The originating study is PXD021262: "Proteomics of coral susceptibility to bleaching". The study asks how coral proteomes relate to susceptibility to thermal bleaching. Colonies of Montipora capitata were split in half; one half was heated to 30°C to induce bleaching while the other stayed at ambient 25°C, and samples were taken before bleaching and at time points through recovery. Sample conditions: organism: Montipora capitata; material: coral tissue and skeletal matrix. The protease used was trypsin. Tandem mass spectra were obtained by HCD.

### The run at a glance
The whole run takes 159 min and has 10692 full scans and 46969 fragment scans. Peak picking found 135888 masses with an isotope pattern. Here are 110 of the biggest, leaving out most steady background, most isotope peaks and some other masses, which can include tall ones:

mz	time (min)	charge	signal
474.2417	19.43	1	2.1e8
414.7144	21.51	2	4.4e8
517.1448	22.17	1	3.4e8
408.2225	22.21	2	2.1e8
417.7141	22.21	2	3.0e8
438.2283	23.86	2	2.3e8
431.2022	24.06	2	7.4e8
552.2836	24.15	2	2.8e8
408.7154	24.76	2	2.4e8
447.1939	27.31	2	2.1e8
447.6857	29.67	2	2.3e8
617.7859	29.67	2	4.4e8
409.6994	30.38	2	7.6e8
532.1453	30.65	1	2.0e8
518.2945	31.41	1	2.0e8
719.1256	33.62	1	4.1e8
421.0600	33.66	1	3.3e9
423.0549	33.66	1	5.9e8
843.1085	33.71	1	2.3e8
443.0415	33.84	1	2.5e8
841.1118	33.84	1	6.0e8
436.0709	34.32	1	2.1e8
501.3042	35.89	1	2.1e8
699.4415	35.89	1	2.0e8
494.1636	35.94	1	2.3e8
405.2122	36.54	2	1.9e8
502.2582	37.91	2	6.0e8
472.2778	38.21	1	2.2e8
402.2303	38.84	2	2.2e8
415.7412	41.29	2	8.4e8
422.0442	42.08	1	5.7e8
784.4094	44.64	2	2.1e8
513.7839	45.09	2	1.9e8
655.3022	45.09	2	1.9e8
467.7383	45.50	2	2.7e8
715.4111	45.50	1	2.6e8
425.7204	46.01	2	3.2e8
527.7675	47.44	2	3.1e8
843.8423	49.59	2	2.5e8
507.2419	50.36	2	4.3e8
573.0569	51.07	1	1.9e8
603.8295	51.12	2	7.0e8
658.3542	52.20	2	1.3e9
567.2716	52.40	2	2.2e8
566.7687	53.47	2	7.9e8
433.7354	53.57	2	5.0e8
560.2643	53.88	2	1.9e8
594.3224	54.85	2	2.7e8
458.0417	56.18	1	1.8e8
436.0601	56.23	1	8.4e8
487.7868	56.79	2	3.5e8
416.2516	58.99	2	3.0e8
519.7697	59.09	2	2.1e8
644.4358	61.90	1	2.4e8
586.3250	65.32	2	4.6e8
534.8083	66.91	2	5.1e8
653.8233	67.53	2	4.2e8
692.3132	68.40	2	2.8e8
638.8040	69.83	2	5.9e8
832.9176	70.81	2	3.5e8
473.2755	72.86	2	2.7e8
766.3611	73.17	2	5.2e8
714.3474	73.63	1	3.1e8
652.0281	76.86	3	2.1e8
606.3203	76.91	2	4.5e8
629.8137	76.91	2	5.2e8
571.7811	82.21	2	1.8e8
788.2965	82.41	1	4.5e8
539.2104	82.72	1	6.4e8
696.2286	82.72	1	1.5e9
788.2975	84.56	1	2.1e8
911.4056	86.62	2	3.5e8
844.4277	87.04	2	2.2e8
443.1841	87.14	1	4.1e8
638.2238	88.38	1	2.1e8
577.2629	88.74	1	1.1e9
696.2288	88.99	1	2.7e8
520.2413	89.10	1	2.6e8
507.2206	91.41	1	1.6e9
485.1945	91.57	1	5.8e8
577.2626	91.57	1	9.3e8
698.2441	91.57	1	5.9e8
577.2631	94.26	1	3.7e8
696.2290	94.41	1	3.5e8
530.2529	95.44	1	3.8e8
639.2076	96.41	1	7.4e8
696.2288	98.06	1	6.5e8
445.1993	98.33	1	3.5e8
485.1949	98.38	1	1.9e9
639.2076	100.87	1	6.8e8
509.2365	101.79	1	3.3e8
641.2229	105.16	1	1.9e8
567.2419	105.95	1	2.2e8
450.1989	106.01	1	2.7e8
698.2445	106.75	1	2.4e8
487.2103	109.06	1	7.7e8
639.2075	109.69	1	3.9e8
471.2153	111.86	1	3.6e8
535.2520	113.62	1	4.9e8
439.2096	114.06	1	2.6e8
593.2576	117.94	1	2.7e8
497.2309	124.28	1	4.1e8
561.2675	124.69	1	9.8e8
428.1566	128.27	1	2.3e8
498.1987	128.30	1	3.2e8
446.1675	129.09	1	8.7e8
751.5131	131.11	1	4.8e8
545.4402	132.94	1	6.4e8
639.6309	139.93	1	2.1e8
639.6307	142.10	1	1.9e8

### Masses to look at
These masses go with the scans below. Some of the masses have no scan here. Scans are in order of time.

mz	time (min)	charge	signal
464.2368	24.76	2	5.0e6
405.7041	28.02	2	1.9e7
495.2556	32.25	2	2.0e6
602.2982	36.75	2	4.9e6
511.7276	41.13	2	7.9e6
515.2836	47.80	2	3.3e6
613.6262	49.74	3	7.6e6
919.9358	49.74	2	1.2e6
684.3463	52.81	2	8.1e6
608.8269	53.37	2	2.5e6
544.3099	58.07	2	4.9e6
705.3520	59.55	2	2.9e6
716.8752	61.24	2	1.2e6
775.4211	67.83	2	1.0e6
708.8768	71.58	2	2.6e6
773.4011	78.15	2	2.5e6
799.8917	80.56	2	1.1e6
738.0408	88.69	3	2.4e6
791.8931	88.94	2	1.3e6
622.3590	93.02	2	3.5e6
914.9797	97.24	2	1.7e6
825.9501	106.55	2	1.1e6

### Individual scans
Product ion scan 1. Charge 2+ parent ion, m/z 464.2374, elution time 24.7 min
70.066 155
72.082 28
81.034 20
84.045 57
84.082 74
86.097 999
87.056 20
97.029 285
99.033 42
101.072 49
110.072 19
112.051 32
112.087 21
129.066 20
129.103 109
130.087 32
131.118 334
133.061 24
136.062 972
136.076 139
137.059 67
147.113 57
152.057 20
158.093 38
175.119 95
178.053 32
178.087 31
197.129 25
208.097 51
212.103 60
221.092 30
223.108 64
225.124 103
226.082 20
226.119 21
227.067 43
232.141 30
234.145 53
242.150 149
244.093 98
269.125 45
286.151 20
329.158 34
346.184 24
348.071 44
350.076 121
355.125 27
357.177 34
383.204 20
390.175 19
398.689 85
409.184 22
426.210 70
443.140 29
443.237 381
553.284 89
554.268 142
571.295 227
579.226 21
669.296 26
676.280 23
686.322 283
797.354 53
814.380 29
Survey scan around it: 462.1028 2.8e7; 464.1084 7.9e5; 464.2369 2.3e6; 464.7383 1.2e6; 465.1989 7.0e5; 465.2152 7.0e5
Assignments: 70.066 -> imm P, 84.045 -> imm Q-NH3, 86.097 -> imm L/I, 87.056 -> imm N, 101.072 -> imm Q, 112.087 -> imm R-NH3, 158.093 -> y1-NH3, 175.119 -> y1, 212.103 -> PN internal, 225.124 -> b2-NH3, 226.119 -> QP internal, 232.141 -> y2, 242.150 -> b2, 244.093 -> QD internal, 269.125 -> PNG internal, 286.151 -> y5²⁺, 329.158 -> y3-NH3, 346.184 -> y3, 357.177 -> b3, 398.689 -> y7-H2O²⁺, 426.210 -> y4-NH3, 443.237 -> y4, 554.268 -> y5-NH3, 571.295 -> y5, 669.296 -> y6-NH3, 686.322 -> y6, 797.354 -> y7-NH3, 814.380 -> y7
Peptide: LQDQPNGR
Confidence: 99%

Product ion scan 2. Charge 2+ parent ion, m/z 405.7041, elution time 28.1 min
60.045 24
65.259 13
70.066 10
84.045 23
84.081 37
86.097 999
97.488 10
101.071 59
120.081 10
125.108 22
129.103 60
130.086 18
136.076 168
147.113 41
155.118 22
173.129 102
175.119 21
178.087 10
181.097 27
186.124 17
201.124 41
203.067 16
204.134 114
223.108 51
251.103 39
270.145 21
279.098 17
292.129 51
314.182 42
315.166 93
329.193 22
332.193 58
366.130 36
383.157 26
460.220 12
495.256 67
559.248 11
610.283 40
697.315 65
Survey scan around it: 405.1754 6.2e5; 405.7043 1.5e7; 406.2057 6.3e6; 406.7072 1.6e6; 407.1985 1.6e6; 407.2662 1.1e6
Assignments: 60.045 -> imm S, 84.081 -> imm K-NH3, 86.097 -> imm L/I, 120.081 -> imm F, 129.103 -> y1-H2O, 130.086 -> y1-NH3, 147.113 -> y1, 173.129 -> a2, 201.124 -> b2, 203.067 -> SD internal, 292.129 -> GFS internal, 495.256 -> y5, 559.248 -> b6-H2O, 610.283 -> y6, 697.315 -> y7
Peptide: LSDGGFSK
Confidence: 50%
Alternative assignments: LSDNYAK 20%

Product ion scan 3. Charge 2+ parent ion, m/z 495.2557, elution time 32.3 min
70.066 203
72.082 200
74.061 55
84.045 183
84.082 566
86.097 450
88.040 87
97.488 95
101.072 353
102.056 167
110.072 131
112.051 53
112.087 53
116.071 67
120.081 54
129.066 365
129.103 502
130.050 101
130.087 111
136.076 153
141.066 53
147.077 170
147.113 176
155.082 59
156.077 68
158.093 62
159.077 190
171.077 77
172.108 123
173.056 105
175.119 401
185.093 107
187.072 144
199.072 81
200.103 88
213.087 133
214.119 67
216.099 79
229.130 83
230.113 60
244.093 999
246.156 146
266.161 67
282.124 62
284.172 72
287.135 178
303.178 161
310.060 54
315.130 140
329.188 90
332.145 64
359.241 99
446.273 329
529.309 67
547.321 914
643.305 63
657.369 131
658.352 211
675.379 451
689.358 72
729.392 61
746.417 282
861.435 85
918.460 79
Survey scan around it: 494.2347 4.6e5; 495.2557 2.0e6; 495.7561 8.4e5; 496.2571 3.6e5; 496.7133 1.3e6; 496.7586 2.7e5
Assignments: 74.061 -> imm T, 84.045 -> imm Q-NH3, 86.097 -> imm L/I, 88.040 -> imm D, 101.072 -> a2, 112.087 -> imm R-NH3, 129.066 -> b2, 158.093 -> y1-NH3, 159.077 -> DA-CO internal, 172.108 -> AQ-CO internal, 173.056 -> GD internal, 175.119 -> y1, 187.072 -> DA internal, 200.103 -> AQ internal, 216.099 -> a3, 229.130 -> y2-NH3, 230.113 -> QT internal, 244.093 -> b3, 246.156 -> y2, 287.135 -> a4, 315.130 -> b4, 329.188 -> y6-H2O²⁺, 359.241 -> y3, 446.273 -> y4, 529.309 -> y5-H2O, 547.321 -> y5, 657.369 -> y6-H2O, 658.352 -> y6-NH3, 675.379 -> y6, 729.392 -> y7-NH3, 746.417 -> y7, 918.460 -> y9
Peptide: AGDAQTSLAR
Confidence: 99%

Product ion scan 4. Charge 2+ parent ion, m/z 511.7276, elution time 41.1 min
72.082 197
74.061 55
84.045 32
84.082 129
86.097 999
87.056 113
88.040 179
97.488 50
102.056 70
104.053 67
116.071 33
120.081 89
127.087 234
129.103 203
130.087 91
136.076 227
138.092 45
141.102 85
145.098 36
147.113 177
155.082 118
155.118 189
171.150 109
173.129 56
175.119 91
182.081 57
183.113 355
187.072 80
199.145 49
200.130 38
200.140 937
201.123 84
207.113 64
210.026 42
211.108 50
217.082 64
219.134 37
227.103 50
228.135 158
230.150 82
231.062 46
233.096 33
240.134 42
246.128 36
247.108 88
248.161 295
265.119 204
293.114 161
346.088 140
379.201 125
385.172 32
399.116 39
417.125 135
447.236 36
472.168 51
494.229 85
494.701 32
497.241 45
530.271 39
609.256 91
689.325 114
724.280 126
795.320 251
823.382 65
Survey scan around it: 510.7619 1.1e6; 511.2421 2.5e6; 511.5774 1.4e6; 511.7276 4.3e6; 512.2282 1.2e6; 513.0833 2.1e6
Assignments: 74.061 -> imm T, 84.082 -> imm K-NH3, 86.097 -> imm L/I, 87.056 -> a1, 88.040 -> imm D, 104.053 -> imm M, 129.103 -> y1-H2O, 130.087 -> y1-NH3, 147.113 -> y1, 187.072 -> AD internal, 200.140 -> a2, 211.108 -> b2-NH3, 228.135 -> b2, 230.150 -> y2-H2O, 231.062 -> DD internal, 233.096 -> MT internal, 248.161 -> y2, 346.088 -> DDD internal, 379.201 -> y3, 417.125 -> ADDD internal, 494.229 -> y4, 609.256 -> y5, 724.280 -> y6, 795.320 -> y7
Peptide: NLADDDMTK
Confidence: 99%

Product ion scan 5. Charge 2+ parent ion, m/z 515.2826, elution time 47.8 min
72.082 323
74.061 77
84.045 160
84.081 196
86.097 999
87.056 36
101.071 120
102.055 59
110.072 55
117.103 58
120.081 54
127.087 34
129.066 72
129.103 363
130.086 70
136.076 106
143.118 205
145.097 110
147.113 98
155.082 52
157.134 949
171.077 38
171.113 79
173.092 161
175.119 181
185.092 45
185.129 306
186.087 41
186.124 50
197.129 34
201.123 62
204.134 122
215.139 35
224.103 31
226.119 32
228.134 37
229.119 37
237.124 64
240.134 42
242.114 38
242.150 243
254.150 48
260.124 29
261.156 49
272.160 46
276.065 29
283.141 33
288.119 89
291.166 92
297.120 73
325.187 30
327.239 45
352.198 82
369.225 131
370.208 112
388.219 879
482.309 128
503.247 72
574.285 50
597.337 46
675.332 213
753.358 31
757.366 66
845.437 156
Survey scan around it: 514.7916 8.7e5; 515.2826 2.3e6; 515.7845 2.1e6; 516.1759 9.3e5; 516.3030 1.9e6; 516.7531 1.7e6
Assignments: 74.061 -> imm T, 84.081 -> imm K-NH3, 86.097 -> imm L/I, 129.103 -> y1-H2O, 130.086 -> y1-NH3, 143.118 -> IG-CO internal, 145.097 -> TA-CO internal, 147.113 -> y1, 155.082 -> TA-H2O internal, 157.134 -> a2, 171.113 -> IG internal, 173.092 -> TA internal, 185.092 -> PS internal, 185.129 -> b2, 186.124 -> y2-H2O, 197.129 -> IT-H2O internal, 204.134 -> y2, 215.139 -> IT internal, 224.103 -> PSG-H2O internal, 242.114 -> PSG internal, 242.150 -> b3, 254.150 -> GIT-H2O internal, 272.160 -> GIT internal, 288.119 -> TAD internal, 291.166 -> y3, 370.208 -> y4-H2O, 388.219 -> y4, 503.247 -> y5, 574.285 -> y6, 675.332 -> y7, 845.437 -> y9
Peptide: AIGITADPSGK
Confidence: 99%

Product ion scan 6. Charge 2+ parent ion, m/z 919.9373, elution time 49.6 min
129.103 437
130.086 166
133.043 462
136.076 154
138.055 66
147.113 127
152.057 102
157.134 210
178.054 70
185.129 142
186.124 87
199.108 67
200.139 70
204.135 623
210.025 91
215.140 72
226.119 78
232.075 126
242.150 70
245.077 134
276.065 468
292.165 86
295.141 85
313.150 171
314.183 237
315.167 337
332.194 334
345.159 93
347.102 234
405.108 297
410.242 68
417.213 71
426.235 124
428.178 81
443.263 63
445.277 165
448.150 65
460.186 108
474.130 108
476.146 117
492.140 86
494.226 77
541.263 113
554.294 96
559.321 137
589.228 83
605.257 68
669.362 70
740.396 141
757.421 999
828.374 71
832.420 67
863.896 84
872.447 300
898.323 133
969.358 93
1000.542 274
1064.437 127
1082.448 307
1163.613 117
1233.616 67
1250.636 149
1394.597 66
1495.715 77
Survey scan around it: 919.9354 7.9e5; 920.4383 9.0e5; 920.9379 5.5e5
Assignments: 129.103 -> y1-H2O, 130.086 -> y1-NH3, 133.043 -> imm C(cam), 136.076 -> imm Y, 147.113 -> y1, 157.134 -> a2, 185.129 -> b2, 186.124 -> y2-H2O, 199.108 -> PT internal, 204.135 -> y2, 232.075 -> AC[+57.0215] internal, 242.150 -> LQ internal, 245.077 -> DE internal, 276.065 -> C[+57.0215]D internal, 292.165 -> YK internal, 295.141 -> PTN-H2O internal, 313.150 -> PTN internal, 314.183 -> y3-H2O, 315.167 -> y3-NH3, 332.194 -> y3, 345.159 -> b3, 347.102 -> AC[+57.0215]D internal, 405.108 -> C[+57.0215]DE internal, 426.235 -> PTNL internal, 428.178 -> DPTN internal, 445.277 -> y4, 460.186 -> b4, 476.146 -> AC[+57.0215]DE internal, 492.140 -> C[+57.0215]DES internal, 494.226 -> SYKD internal, 554.294 -> PTNLQ internal, 559.321 -> y5, 589.228 -> b5, 740.396 -> y7-NH3, 757.421 -> y7, 872.447 -> y8, 1000.542 -> y9, 1064.437 -> b9-H2O, 1082.448 -> b9, 1163.613 -> y10, 1233.616 -> y11-NH3, 1250.636 -> y11, 1394.597 -> b12
Peptide: IAC[+57.0215]DESYKDPTNLQGK
Confidence: 99%

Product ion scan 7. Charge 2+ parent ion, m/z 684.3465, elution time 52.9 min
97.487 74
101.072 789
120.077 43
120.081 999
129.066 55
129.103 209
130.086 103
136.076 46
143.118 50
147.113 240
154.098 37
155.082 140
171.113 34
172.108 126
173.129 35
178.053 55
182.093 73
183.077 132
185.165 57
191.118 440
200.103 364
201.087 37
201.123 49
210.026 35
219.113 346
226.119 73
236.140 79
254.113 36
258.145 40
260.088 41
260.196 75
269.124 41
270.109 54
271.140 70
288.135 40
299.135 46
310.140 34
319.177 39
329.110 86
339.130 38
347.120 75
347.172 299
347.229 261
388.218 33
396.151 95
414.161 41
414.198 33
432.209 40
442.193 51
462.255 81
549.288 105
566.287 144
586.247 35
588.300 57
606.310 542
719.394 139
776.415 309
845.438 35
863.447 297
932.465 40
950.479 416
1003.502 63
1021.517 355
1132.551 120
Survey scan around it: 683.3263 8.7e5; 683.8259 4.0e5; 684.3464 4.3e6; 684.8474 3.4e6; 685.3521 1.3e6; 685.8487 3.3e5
Assignments: nothing assigned
Peptide: unidentified

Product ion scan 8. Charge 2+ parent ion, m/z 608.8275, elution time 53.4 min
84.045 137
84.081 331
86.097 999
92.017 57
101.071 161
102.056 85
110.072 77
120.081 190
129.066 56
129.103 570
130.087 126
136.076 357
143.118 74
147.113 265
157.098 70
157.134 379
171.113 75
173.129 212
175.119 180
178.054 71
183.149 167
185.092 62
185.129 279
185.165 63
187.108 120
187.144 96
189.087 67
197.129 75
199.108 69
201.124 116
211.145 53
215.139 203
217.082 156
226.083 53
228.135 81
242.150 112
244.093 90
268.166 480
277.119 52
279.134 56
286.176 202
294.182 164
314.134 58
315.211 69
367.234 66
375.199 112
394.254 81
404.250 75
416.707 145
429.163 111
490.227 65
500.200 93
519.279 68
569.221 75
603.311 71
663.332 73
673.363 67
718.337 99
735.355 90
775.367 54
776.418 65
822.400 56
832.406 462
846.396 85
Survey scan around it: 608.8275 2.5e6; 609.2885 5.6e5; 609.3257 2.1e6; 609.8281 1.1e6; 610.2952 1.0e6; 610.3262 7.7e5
Assignments: 84.081 -> imm K-NH3, 86.097 -> imm L/I, 129.103 -> y1-H2O, 130.087 -> y1-NH3, 147.113 -> y1, 157.134 -> a2, 185.129 -> b2, 268.166 -> b3-H2O, 286.176 -> b3, 314.134 -> PTD internal, 367.234 -> b4-H2O, 404.250 -> y4, 416.707 -> y8²⁺, 429.163 -> PTDD internal, 500.200 -> PTDDA internal, 519.279 -> y5, 735.355 -> y7, 832.406 -> y8
Peptide: AITVPTDDASVK
Confidence: 95%

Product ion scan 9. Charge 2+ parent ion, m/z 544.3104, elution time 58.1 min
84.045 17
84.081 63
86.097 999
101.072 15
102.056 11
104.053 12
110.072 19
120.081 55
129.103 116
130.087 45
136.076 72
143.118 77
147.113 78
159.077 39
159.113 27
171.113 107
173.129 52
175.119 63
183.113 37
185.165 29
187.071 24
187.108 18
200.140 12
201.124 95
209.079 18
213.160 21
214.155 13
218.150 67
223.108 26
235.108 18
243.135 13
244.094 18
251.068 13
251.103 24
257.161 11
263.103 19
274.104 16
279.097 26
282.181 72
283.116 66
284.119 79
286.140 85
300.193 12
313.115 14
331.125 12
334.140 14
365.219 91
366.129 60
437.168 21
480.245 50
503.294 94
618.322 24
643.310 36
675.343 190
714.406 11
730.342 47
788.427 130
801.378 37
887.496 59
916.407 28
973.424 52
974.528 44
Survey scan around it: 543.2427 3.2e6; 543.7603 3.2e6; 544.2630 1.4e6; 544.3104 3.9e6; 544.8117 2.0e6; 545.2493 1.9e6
Assignments: 84.045 -> imm Q-NH3, 86.097 -> imm L/I, 101.072 -> imm Q, 143.118 -> IG-CO internal, 159.113 -> SV-CO internal, 171.113 -> IG internal, 173.129 -> a2, 175.119 -> y1, 183.113 -> b2-H2O, 185.165 -> VI-CO internal, 187.108 -> SV internal, 201.124 -> b2, 213.160 -> VI internal, 244.094 -> DQ internal, 257.161 -> y2-NH3, 282.181 -> b3-H2O, 286.140 -> IGD internal, 300.193 -> b3, 503.294 -> y4, 618.322 -> y5, 675.343 -> y6, 788.427 -> y7, 887.496 -> y8, 974.528 -> y9
Peptide: ISVIGDQTVR
Confidence: 50%
Alternative assignments: ISVLGDQTVR 50%

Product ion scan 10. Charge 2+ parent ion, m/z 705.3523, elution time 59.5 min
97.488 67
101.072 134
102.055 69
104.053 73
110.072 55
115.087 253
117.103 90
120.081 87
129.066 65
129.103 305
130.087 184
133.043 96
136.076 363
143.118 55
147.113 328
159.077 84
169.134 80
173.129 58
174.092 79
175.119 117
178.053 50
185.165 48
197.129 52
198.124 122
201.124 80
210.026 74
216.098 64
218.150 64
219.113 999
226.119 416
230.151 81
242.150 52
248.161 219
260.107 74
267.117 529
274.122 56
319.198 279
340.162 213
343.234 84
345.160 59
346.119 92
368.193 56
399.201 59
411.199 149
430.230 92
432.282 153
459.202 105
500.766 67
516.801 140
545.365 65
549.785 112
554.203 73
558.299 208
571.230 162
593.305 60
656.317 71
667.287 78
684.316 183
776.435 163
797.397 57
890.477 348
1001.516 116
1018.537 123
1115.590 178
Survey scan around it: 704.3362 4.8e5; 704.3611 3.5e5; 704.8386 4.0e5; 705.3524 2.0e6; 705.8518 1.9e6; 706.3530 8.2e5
Assignments: 101.072 -> imm Q, 104.053 -> imm M, 129.103 -> y1-H2O, 130.087 -> y1-NH3, 133.043 -> imm C(cam), 136.076 -> imm Y, 147.113 -> y1, 230.151 -> y2-H2O, 248.161 -> y2, 267.117 -> a2, 319.198 -> y3, 340.162 -> PQN internal, 345.160 -> AC[+57.0215]I internal, 346.119 -> NAC[+57.0215] internal, 411.199 -> PQNA internal, 432.282 -> y4, 459.202 -> NAC[+57.0215]I internal, 500.766 -> y9-H2O²⁺, 545.365 -> y5, 549.785 -> y10-NH3²⁺, 558.299 -> y10²⁺, 571.230 -> PQNAC[+57.0215] internal, 684.316 -> PQNAC[+57.0215]I internal, 776.435 -> y7, 890.477 -> y8, 1001.516 -> y9-NH3, 1018.537 -> y9, 1115.590 -> y10
Peptide: YMPQNAC[+57.0215]IIATK
Confidence: 99%

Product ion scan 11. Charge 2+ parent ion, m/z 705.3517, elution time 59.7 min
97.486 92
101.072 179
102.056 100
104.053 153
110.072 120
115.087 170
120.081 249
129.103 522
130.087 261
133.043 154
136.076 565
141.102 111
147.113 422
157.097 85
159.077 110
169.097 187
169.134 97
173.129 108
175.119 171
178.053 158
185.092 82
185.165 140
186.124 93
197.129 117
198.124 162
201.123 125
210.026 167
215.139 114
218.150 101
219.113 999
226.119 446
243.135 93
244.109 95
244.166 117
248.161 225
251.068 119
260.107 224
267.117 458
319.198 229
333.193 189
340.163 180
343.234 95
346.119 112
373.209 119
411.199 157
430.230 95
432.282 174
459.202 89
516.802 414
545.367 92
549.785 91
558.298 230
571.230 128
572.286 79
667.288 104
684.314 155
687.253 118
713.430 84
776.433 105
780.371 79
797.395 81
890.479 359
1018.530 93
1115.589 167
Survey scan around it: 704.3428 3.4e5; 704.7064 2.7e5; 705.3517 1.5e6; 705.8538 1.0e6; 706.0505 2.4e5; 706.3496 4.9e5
Same precursor as scan 10 and at about the same time. The peaks in common include scan 10's y3, y4, y5, y7, y8, y9, y10 and y10²⁺.
Assignments: 101.072 -> imm Q, 104.053 -> imm M, 129.103 -> y1-H2O, 130.087 -> y1-NH3, 133.043 -> imm C(cam), 136.076 -> imm Y, 147.113 -> y1, 248.161 -> y2, 267.117 -> a2, 319.198 -> y3, 340.163 -> PQN internal, 346.119 -> NAC[+57.0215] internal, 411.199 -> PQNA internal, 432.282 -> y4, 459.202 -> NAC[+57.0215]I internal, 545.367 -> y5, 549.785 -> y10-NH3²⁺, 558.298 -> y10²⁺, 571.230 -> PQNAC[+57.0215] internal, 684.314 -> PQNAC[+57.0215]I internal, 776.433 -> y7, 890.479 -> y8, 1018.530 -> y9, 1115.589 -> y10
Peptide: YMPQNAC[+57.0215]IIATK
Confidence: 99%

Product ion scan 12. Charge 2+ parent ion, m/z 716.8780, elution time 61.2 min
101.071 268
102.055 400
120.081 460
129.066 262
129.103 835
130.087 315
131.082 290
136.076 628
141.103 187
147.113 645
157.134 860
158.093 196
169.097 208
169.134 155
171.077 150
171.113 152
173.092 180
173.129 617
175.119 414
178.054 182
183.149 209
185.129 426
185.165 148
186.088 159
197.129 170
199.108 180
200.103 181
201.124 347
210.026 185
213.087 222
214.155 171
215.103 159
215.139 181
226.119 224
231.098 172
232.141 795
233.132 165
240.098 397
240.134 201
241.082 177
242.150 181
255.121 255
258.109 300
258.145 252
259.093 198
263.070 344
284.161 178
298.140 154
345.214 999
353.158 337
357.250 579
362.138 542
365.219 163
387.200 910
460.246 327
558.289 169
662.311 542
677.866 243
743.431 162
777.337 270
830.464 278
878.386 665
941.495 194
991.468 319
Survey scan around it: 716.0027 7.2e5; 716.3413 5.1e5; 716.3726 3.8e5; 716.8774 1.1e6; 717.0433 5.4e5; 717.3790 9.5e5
Assignments: 101.071 -> imm Q, 129.103 -> y1-H2O, 130.087 -> y1-NH3, 147.113 -> y1, 215.103 -> b2, 298.140 -> b3-CH4SO, 345.214 -> y3, 362.138 -> b3, 460.246 -> y4, 743.431 -> y7, 830.464 -> y8, 941.495 -> y9-NH3
Peptide: VDM[+15.9949]IQSGIIDPTK
Confidence: 90%

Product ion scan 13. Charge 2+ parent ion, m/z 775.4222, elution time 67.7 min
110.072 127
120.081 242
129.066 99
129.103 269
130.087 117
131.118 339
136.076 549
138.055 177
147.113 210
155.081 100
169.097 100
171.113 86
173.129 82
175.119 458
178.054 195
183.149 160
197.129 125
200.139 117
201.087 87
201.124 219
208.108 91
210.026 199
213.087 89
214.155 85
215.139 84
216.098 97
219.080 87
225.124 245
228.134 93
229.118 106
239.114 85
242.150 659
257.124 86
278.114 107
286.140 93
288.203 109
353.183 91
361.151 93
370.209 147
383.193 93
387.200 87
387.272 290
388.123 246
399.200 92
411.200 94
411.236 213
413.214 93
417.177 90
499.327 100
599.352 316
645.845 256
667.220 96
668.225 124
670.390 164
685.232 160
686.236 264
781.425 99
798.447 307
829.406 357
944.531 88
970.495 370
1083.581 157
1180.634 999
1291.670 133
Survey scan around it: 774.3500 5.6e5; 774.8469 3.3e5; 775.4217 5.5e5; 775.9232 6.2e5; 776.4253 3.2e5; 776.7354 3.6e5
Assignments: 169.097 -> AP internal, 171.113 -> LG internal, 175.119 -> y1, 213.087 -> PD internal, 214.155 -> a2, 225.124 -> b2-NH3, 242.150 -> b2, 257.124 -> QQ internal, 286.140 -> LGD internal, 288.203 -> y2, 353.183 -> b3-NH3, 370.209 -> b3, 383.193 -> PLGD internal, 387.272 -> y3, 599.352 -> y5, 645.845 -> y12-H2O²⁺, 670.390 -> y6, 781.425 -> y7-NH3, 798.447 -> y7, 970.495 -> y9, 1083.581 -> y10, 1180.634 -> y11, 1291.670 -> y12-NH3
Peptide: LQQPLGDQAPDVLR
Confidence: 99%

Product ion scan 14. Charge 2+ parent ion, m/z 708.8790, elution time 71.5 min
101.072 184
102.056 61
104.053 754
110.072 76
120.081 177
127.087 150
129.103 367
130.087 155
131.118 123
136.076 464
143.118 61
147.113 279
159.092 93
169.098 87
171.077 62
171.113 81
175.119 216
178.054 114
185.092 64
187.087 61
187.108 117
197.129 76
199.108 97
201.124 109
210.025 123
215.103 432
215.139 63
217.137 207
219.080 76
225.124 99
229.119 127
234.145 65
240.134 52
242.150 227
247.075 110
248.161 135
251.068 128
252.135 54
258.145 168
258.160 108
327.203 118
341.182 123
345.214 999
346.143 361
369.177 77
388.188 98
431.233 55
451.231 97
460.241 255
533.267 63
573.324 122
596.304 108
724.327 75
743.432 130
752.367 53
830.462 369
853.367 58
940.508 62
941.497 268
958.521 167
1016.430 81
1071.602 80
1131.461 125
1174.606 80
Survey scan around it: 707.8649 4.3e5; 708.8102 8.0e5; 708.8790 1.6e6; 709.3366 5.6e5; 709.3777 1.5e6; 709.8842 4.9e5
Relative to scan 12, the neutral mass is about 16.00 Da lighter. Recurring here: that scan's b2, y1, y3, y4, y7 and y8. Shifted by that mass: scan 12's b3 to 346.143.
Assignments: 101.072 -> imm Q, 104.053 -> imm M, 129.103 -> y1-H2O, 130.087 -> y1-NH3, 143.118 -> GI-CO internal, 147.113 -> y1, 171.113 -> GI internal, 187.108 -> a2, 199.108 -> PT internal, 201.124 -> ID-CO internal, 215.103 -> b2, 219.080 -> DM-CO internal, 229.119 -> ID internal, 240.134 -> SGI-H2O internal, 242.150 -> IQ internal, 247.075 -> DM internal, 248.161 -> y2, 258.145 -> SGI internal, 327.203 -> y3-H2O, 345.214 -> y3, 346.143 -> b3, 460.241 -> y4, 573.324 -> y5, 743.432 -> y7, 830.462 -> y8, 940.508 -> y9-H2O, 941.497 -> y9-NH3, 958.521 -> y9, 1071.602 -> y10
Peptide: VDMIQSGIIDPTK
Confidence: 99%

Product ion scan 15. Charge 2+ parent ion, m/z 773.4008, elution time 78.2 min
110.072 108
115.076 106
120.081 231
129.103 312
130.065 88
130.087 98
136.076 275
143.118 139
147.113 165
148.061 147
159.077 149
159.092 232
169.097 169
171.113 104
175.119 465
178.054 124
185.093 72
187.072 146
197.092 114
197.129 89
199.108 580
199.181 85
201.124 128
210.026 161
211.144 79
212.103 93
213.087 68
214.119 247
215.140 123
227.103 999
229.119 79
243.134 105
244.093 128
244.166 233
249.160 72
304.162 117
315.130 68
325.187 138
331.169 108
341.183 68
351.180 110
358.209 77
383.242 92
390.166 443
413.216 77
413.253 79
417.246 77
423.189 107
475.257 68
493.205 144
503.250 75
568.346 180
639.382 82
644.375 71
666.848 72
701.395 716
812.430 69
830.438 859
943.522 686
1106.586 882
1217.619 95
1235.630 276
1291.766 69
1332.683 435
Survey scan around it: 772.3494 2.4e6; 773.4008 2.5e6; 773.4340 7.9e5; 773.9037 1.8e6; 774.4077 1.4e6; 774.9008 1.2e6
Assignments: 136.076 -> imm Y, 159.077 -> EG-CO internal, 175.119 -> y1, 187.072 -> EG internal, 197.092 -> b2-NH3, 199.108 -> PE-CO internal, 212.103 -> NP internal, 214.119 -> b2, 215.140 -> LE-CO internal, 227.103 -> PE internal, 243.134 -> LE internal, 304.162 -> y2, 390.166 -> PEY internal, 417.246 -> y3, 423.189 -> b4-NH3, 503.250 -> PEYL internal, 644.375 -> y5, 666.848 -> y11²⁺, 701.395 -> y6, 812.430 -> y7-H2O, 830.438 -> y7, 943.522 -> y8, 1106.586 -> y9, 1217.619 -> y10-H2O, 1235.630 -> y10, 1332.683 -> y11
Peptide: VNPEYLEGNILER
Confidence: 99%

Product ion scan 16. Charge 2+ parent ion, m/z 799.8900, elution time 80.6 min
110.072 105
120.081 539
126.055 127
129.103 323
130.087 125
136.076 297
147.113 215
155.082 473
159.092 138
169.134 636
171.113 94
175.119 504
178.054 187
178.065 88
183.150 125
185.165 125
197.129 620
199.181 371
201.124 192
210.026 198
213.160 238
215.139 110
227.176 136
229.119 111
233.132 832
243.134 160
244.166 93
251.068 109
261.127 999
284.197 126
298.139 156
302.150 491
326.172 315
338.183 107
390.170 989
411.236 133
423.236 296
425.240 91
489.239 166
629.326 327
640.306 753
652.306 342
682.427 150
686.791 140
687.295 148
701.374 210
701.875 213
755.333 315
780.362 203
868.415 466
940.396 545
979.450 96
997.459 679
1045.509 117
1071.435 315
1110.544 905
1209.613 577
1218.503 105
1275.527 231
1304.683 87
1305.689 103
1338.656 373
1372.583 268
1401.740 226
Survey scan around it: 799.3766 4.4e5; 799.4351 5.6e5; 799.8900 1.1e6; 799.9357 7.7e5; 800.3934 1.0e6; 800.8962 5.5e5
Assignments: 136.076 -> imm Y, 175.119 -> y1, 185.165 -> VL-CO internal, 197.129 -> b2-CH4SO, 201.124 -> EV-CO internal, 213.160 -> VL internal, 215.139 -> LE-CO internal, 229.119 -> EV internal, 233.132 -> a2, 243.134 -> LE internal, 261.127 -> b2, 326.172 -> b3-CH4SO, 338.183 -> y2, 390.170 -> b3, 425.240 -> b4-CH4SO, 489.239 -> b4, 640.306 -> y5, 755.333 -> y6, 868.415 -> y7, 979.450 -> y8-H2O, 997.459 -> y8, 1110.544 -> y9, 1209.613 -> y10, 1338.656 -> y11
Peptide: M[+15.9949]LEVLELDTNSYR
Confidence: 99%
Probable co-eluting peptide: IIPGFMC[+57.0215]QGGDFTR/2 at m/z 799.88, with 227.176 -> b2, 423.236 -> y3, 652.306 -> y6, 780.362 -> y7, 940.396 -> y8, 1071.435 -> y9, 1218.503 -> y10, 1275.527 -> y11, 1372.583 -> y12

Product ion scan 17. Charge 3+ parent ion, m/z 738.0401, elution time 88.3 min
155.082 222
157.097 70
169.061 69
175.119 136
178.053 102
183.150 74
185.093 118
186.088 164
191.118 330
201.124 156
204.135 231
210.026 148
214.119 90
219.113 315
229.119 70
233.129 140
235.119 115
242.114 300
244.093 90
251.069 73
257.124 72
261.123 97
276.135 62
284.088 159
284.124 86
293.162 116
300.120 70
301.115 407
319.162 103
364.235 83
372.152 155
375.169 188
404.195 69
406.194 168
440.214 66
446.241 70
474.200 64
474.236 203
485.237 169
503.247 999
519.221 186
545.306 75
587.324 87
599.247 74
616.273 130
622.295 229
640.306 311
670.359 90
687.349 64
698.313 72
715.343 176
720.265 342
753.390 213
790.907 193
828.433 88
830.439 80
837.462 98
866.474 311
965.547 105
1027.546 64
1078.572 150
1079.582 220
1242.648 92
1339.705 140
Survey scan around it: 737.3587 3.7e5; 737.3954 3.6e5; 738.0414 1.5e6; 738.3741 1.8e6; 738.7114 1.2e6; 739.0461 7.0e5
Assignments: 155.082 -> PG internal, 157.097 -> SP-CO internal, 185.093 -> SP internal, 186.088 -> GQ internal, 191.118 -> a2, 201.124 -> DI-CO internal, 204.135 -> y2, 214.119 -> NV internal, 219.113 -> b2, 229.119 -> DI internal, 233.129 -> PY-CO internal, 235.119 -> HP internal, 242.114 -> PGS internal, 244.093 -> QD internal, 257.124 -> AGQ internal, 261.123 -> PY internal, 276.135 -> b3, 300.120 -> PSD internal, 301.115 -> GQD internal, 319.162 -> y3, 364.235 -> IIH internal, 372.152 -> AGQD internal, 375.169 -> PYN internal, 404.195 -> b4, 406.194 -> y4, 474.236 -> PYNV internal, 485.237 -> y5-H2O, 503.247 -> y5, 519.221 -> b5, 587.324 -> PYNVI internal, 616.273 -> PGSPYN internal, 622.295 -> y6-H2O, 640.306 -> y6, 670.359 -> y12²⁺, 753.390 -> y7, 790.907 -> y15²⁺, 866.474 -> y8, 965.547 -> y9, 1079.582 -> y10, 1242.648 -> y11, 1339.705 -> y12
Peptide: FAGQDIPGSPYNVIIHPSDGK
Confidence: 99%

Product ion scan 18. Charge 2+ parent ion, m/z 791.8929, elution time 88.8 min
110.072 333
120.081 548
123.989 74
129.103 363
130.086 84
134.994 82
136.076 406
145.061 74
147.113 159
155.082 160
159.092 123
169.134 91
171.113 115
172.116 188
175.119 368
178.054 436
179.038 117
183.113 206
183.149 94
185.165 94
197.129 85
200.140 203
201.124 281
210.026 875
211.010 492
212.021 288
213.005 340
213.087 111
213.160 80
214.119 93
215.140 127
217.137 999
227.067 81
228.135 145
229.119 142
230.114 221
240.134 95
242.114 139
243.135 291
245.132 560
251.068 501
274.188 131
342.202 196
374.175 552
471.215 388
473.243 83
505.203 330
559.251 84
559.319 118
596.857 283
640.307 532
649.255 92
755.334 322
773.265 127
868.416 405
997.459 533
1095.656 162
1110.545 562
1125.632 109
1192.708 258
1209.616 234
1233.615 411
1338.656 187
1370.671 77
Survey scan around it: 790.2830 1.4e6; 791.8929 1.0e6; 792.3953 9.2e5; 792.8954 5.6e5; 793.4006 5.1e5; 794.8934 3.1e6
Compared with scan 16, this peptide measures about 15.99 Da lighter. The peaks in common include scan 16's y1, y5, y6, y7, y8, y9, y10 and y11. Shifted by that mass: that scan's b2 to 245.132, b3 to 374.175, b4 to 473.243.
Assignments: 136.076 -> imm Y, 175.119 -> y1, 217.137 -> a2, 245.132 -> b2, 342.202 -> LEV internal, 374.175 -> b3, 473.243 -> b4, 640.307 -> y5, 755.334 -> y6, 868.416 -> y7, 997.459 -> y8, 1110.545 -> y9, 1209.616 -> y10, 1338.656 -> y11
Peptide: MLEVLELDTNSYR
Confidence: 99%

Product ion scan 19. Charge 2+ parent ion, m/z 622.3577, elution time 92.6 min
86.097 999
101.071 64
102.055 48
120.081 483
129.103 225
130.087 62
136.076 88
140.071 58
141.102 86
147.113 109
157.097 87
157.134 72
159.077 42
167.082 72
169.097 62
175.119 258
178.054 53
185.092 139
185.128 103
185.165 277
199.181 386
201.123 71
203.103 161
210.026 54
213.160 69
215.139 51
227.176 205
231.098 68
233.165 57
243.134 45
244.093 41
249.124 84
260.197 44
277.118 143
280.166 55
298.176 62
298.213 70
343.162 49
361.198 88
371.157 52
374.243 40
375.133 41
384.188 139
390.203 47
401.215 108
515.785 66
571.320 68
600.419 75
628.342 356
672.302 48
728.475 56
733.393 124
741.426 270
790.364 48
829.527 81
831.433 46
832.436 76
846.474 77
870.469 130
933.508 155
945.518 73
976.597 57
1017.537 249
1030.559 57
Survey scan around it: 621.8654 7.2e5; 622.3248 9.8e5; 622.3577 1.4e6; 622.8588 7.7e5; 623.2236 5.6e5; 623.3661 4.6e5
Assignments: 86.097 -> imm L/I, 102.055 -> imm E, 120.081 -> imm F, 175.119 -> y1, 199.181 -> a2, 215.139 -> EL-CO internal, 227.176 -> b2, 243.134 -> EL internal, 249.124 -> FE-CO internal, 277.118 -> FE internal, 374.243 -> b3, 384.188 -> y3-NH3, 390.203 -> IFE internal, 401.215 -> y3, 571.320 -> y5, 628.342 -> y6, 741.426 -> y7, 870.469 -> y8, 1017.537 -> y9
Peptide: LIFELGGLPER
Confidence: 85%
Alternative assignments: LIFELGGIPER 10%

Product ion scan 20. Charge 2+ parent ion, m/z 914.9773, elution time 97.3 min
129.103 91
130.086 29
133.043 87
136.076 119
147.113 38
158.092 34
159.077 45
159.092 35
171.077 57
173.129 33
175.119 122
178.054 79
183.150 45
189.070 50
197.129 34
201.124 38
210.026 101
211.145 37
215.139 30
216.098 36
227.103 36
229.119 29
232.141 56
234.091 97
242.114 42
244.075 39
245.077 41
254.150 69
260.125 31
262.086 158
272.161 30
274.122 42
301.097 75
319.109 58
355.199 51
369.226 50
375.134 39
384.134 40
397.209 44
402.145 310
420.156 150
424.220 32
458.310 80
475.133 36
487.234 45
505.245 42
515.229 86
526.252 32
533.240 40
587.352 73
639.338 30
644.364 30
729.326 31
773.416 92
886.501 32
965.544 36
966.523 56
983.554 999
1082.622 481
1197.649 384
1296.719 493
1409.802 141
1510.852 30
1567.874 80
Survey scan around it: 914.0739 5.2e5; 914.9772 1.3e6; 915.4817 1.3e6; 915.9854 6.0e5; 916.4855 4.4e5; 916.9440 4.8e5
Assignments: 133.043 -> a1, 158.092 -> y1-NH3, 159.077 -> TG internal, 175.119 -> y1, 183.150 -> PI-CO internal, 197.129 -> VP internal, 211.145 -> PI internal, 215.139 -> TI internal, 232.141 -> y2, 234.091 -> a2, 242.114 -> TGT-H2O internal, 244.075 -> b2-H2O, 254.150 -> GTI-H2O internal, 260.125 -> TGT internal, 262.086 -> b2, 272.161 -> GTI internal, 301.097 -> b3-H2O, 319.109 -> b3, 397.209 -> PIGE internal, 402.145 -> b4-H2O, 420.156 -> b4, 458.310 -> y4, 505.245 -> a5, 515.229 -> b5-H2O, 526.252 -> PIGEE internal, 533.240 -> b5, 587.352 -> y5, 639.338 -> PIGEEL internal, 729.326 -> b7-H2O, 773.416 -> y7, 886.501 -> y8, 965.544 -> y9-H2O, 966.523 -> y9-NH3, 983.554 -> y9, 1082.622 -> y10, 1197.649 -> y11, 1296.719 -> y12, 1409.802 -> y13, 1510.852 -> y14, 1567.874 -> y15
Peptide: C[+57.0215]TGTIVDVPIGEELLGR
Confidence: 99%

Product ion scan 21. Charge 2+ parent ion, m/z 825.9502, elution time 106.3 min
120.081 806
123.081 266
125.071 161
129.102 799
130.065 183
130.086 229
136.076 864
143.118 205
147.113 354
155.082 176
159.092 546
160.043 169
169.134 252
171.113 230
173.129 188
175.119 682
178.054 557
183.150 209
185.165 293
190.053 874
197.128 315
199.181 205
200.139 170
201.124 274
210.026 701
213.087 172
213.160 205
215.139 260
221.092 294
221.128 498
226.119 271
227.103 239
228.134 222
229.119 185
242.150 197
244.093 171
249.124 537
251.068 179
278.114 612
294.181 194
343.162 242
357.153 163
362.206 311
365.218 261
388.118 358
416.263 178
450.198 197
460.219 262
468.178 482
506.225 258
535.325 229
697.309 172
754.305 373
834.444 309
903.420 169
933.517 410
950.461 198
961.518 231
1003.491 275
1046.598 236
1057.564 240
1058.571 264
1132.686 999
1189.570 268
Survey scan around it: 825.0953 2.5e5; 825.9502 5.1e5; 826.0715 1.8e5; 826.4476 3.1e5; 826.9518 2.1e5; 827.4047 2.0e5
Assignments: 120.081 -> imm F, 129.102 -> y1-H2O, 130.086 -> y1-NH3, 136.076 -> imm Y, 147.113 -> y1, 221.092 -> b2, 228.134 -> GGI internal, 242.150 -> AGI internal, 278.114 -> b3, 294.181 -> y2, 343.162 -> GGID internal, 357.153 -> NNAG internal, 365.218 -> y3, 506.225 -> b5, 535.325 -> y5, 834.444 -> y8, 933.517 -> y9, 1046.598 -> y10
Peptide: YGGIDVLVNNAGIAFK
Confidence: 50%
Alternative assignments: YGGLDVLVNNAGIAFK 50%

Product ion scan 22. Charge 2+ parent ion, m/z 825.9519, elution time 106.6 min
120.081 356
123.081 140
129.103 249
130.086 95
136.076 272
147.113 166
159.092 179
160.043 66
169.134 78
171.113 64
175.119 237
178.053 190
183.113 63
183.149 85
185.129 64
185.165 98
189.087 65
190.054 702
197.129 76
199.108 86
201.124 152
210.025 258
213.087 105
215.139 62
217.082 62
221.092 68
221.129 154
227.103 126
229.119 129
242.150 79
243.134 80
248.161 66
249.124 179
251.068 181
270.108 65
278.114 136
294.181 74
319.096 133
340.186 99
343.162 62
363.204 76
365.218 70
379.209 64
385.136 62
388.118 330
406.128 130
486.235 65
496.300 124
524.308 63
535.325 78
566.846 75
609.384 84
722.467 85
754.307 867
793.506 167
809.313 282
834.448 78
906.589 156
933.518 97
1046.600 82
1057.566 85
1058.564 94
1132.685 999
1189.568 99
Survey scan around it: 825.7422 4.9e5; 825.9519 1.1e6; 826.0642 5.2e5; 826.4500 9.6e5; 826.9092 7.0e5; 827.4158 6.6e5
Assignments: 120.081 -> imm F, 129.103 -> y1-H2O, 130.086 -> y1-NH3, 136.076 -> imm Y, 147.113 -> y1, 221.092 -> b2, 278.114 -> b3, 294.181 -> y2, 365.218 -> y3, 535.325 -> y5, 834.448 -> y8, 933.518 -> y9, 1046.600 -> y10
Peptide: YGGIDVLVNNAGIAFK
Confidence: 50%
Alternative assignments: YGGLDVLVNNAGIAFK 50%

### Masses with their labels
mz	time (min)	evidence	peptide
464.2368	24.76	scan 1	LQDQPNGR
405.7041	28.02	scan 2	LSDGGFSK (only a guess)
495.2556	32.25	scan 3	AGDAQTSLAR
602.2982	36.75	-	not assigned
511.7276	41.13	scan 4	NLADDDMTK
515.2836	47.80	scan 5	AIGITADPSGK
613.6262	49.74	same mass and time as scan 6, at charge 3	IAC[+57.0215]DESYKDPTNLQGK
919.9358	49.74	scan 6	IAC[+57.0215]DESYKDPTNLQGK
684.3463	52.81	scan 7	not assigned
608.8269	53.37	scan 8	AITVPTDDASVK
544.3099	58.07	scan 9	ISVIGDQTVR (I or L uncertain)
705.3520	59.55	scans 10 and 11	YMPQNAC[+57.0215]IIATK
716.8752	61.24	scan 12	VDM[+15.9949]IQSGIIDPTK
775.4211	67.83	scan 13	LQQPLGDQAPDVLR
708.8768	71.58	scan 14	VDMIQSGIIDPTK
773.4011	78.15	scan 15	VNPEYLEGNILER
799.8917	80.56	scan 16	M[+15.9949]LEVLELDTNSYR
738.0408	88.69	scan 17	FAGQDIPGSPYNVIIHPSDGK
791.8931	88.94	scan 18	MLEVLELDTNSYR
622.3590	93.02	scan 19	LIFELGGLPER
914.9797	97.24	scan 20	C[+57.0215]TGTIVDVPIGEELLGR
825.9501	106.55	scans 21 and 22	YGGIDVLVNNAGIAFK (I or L uncertain)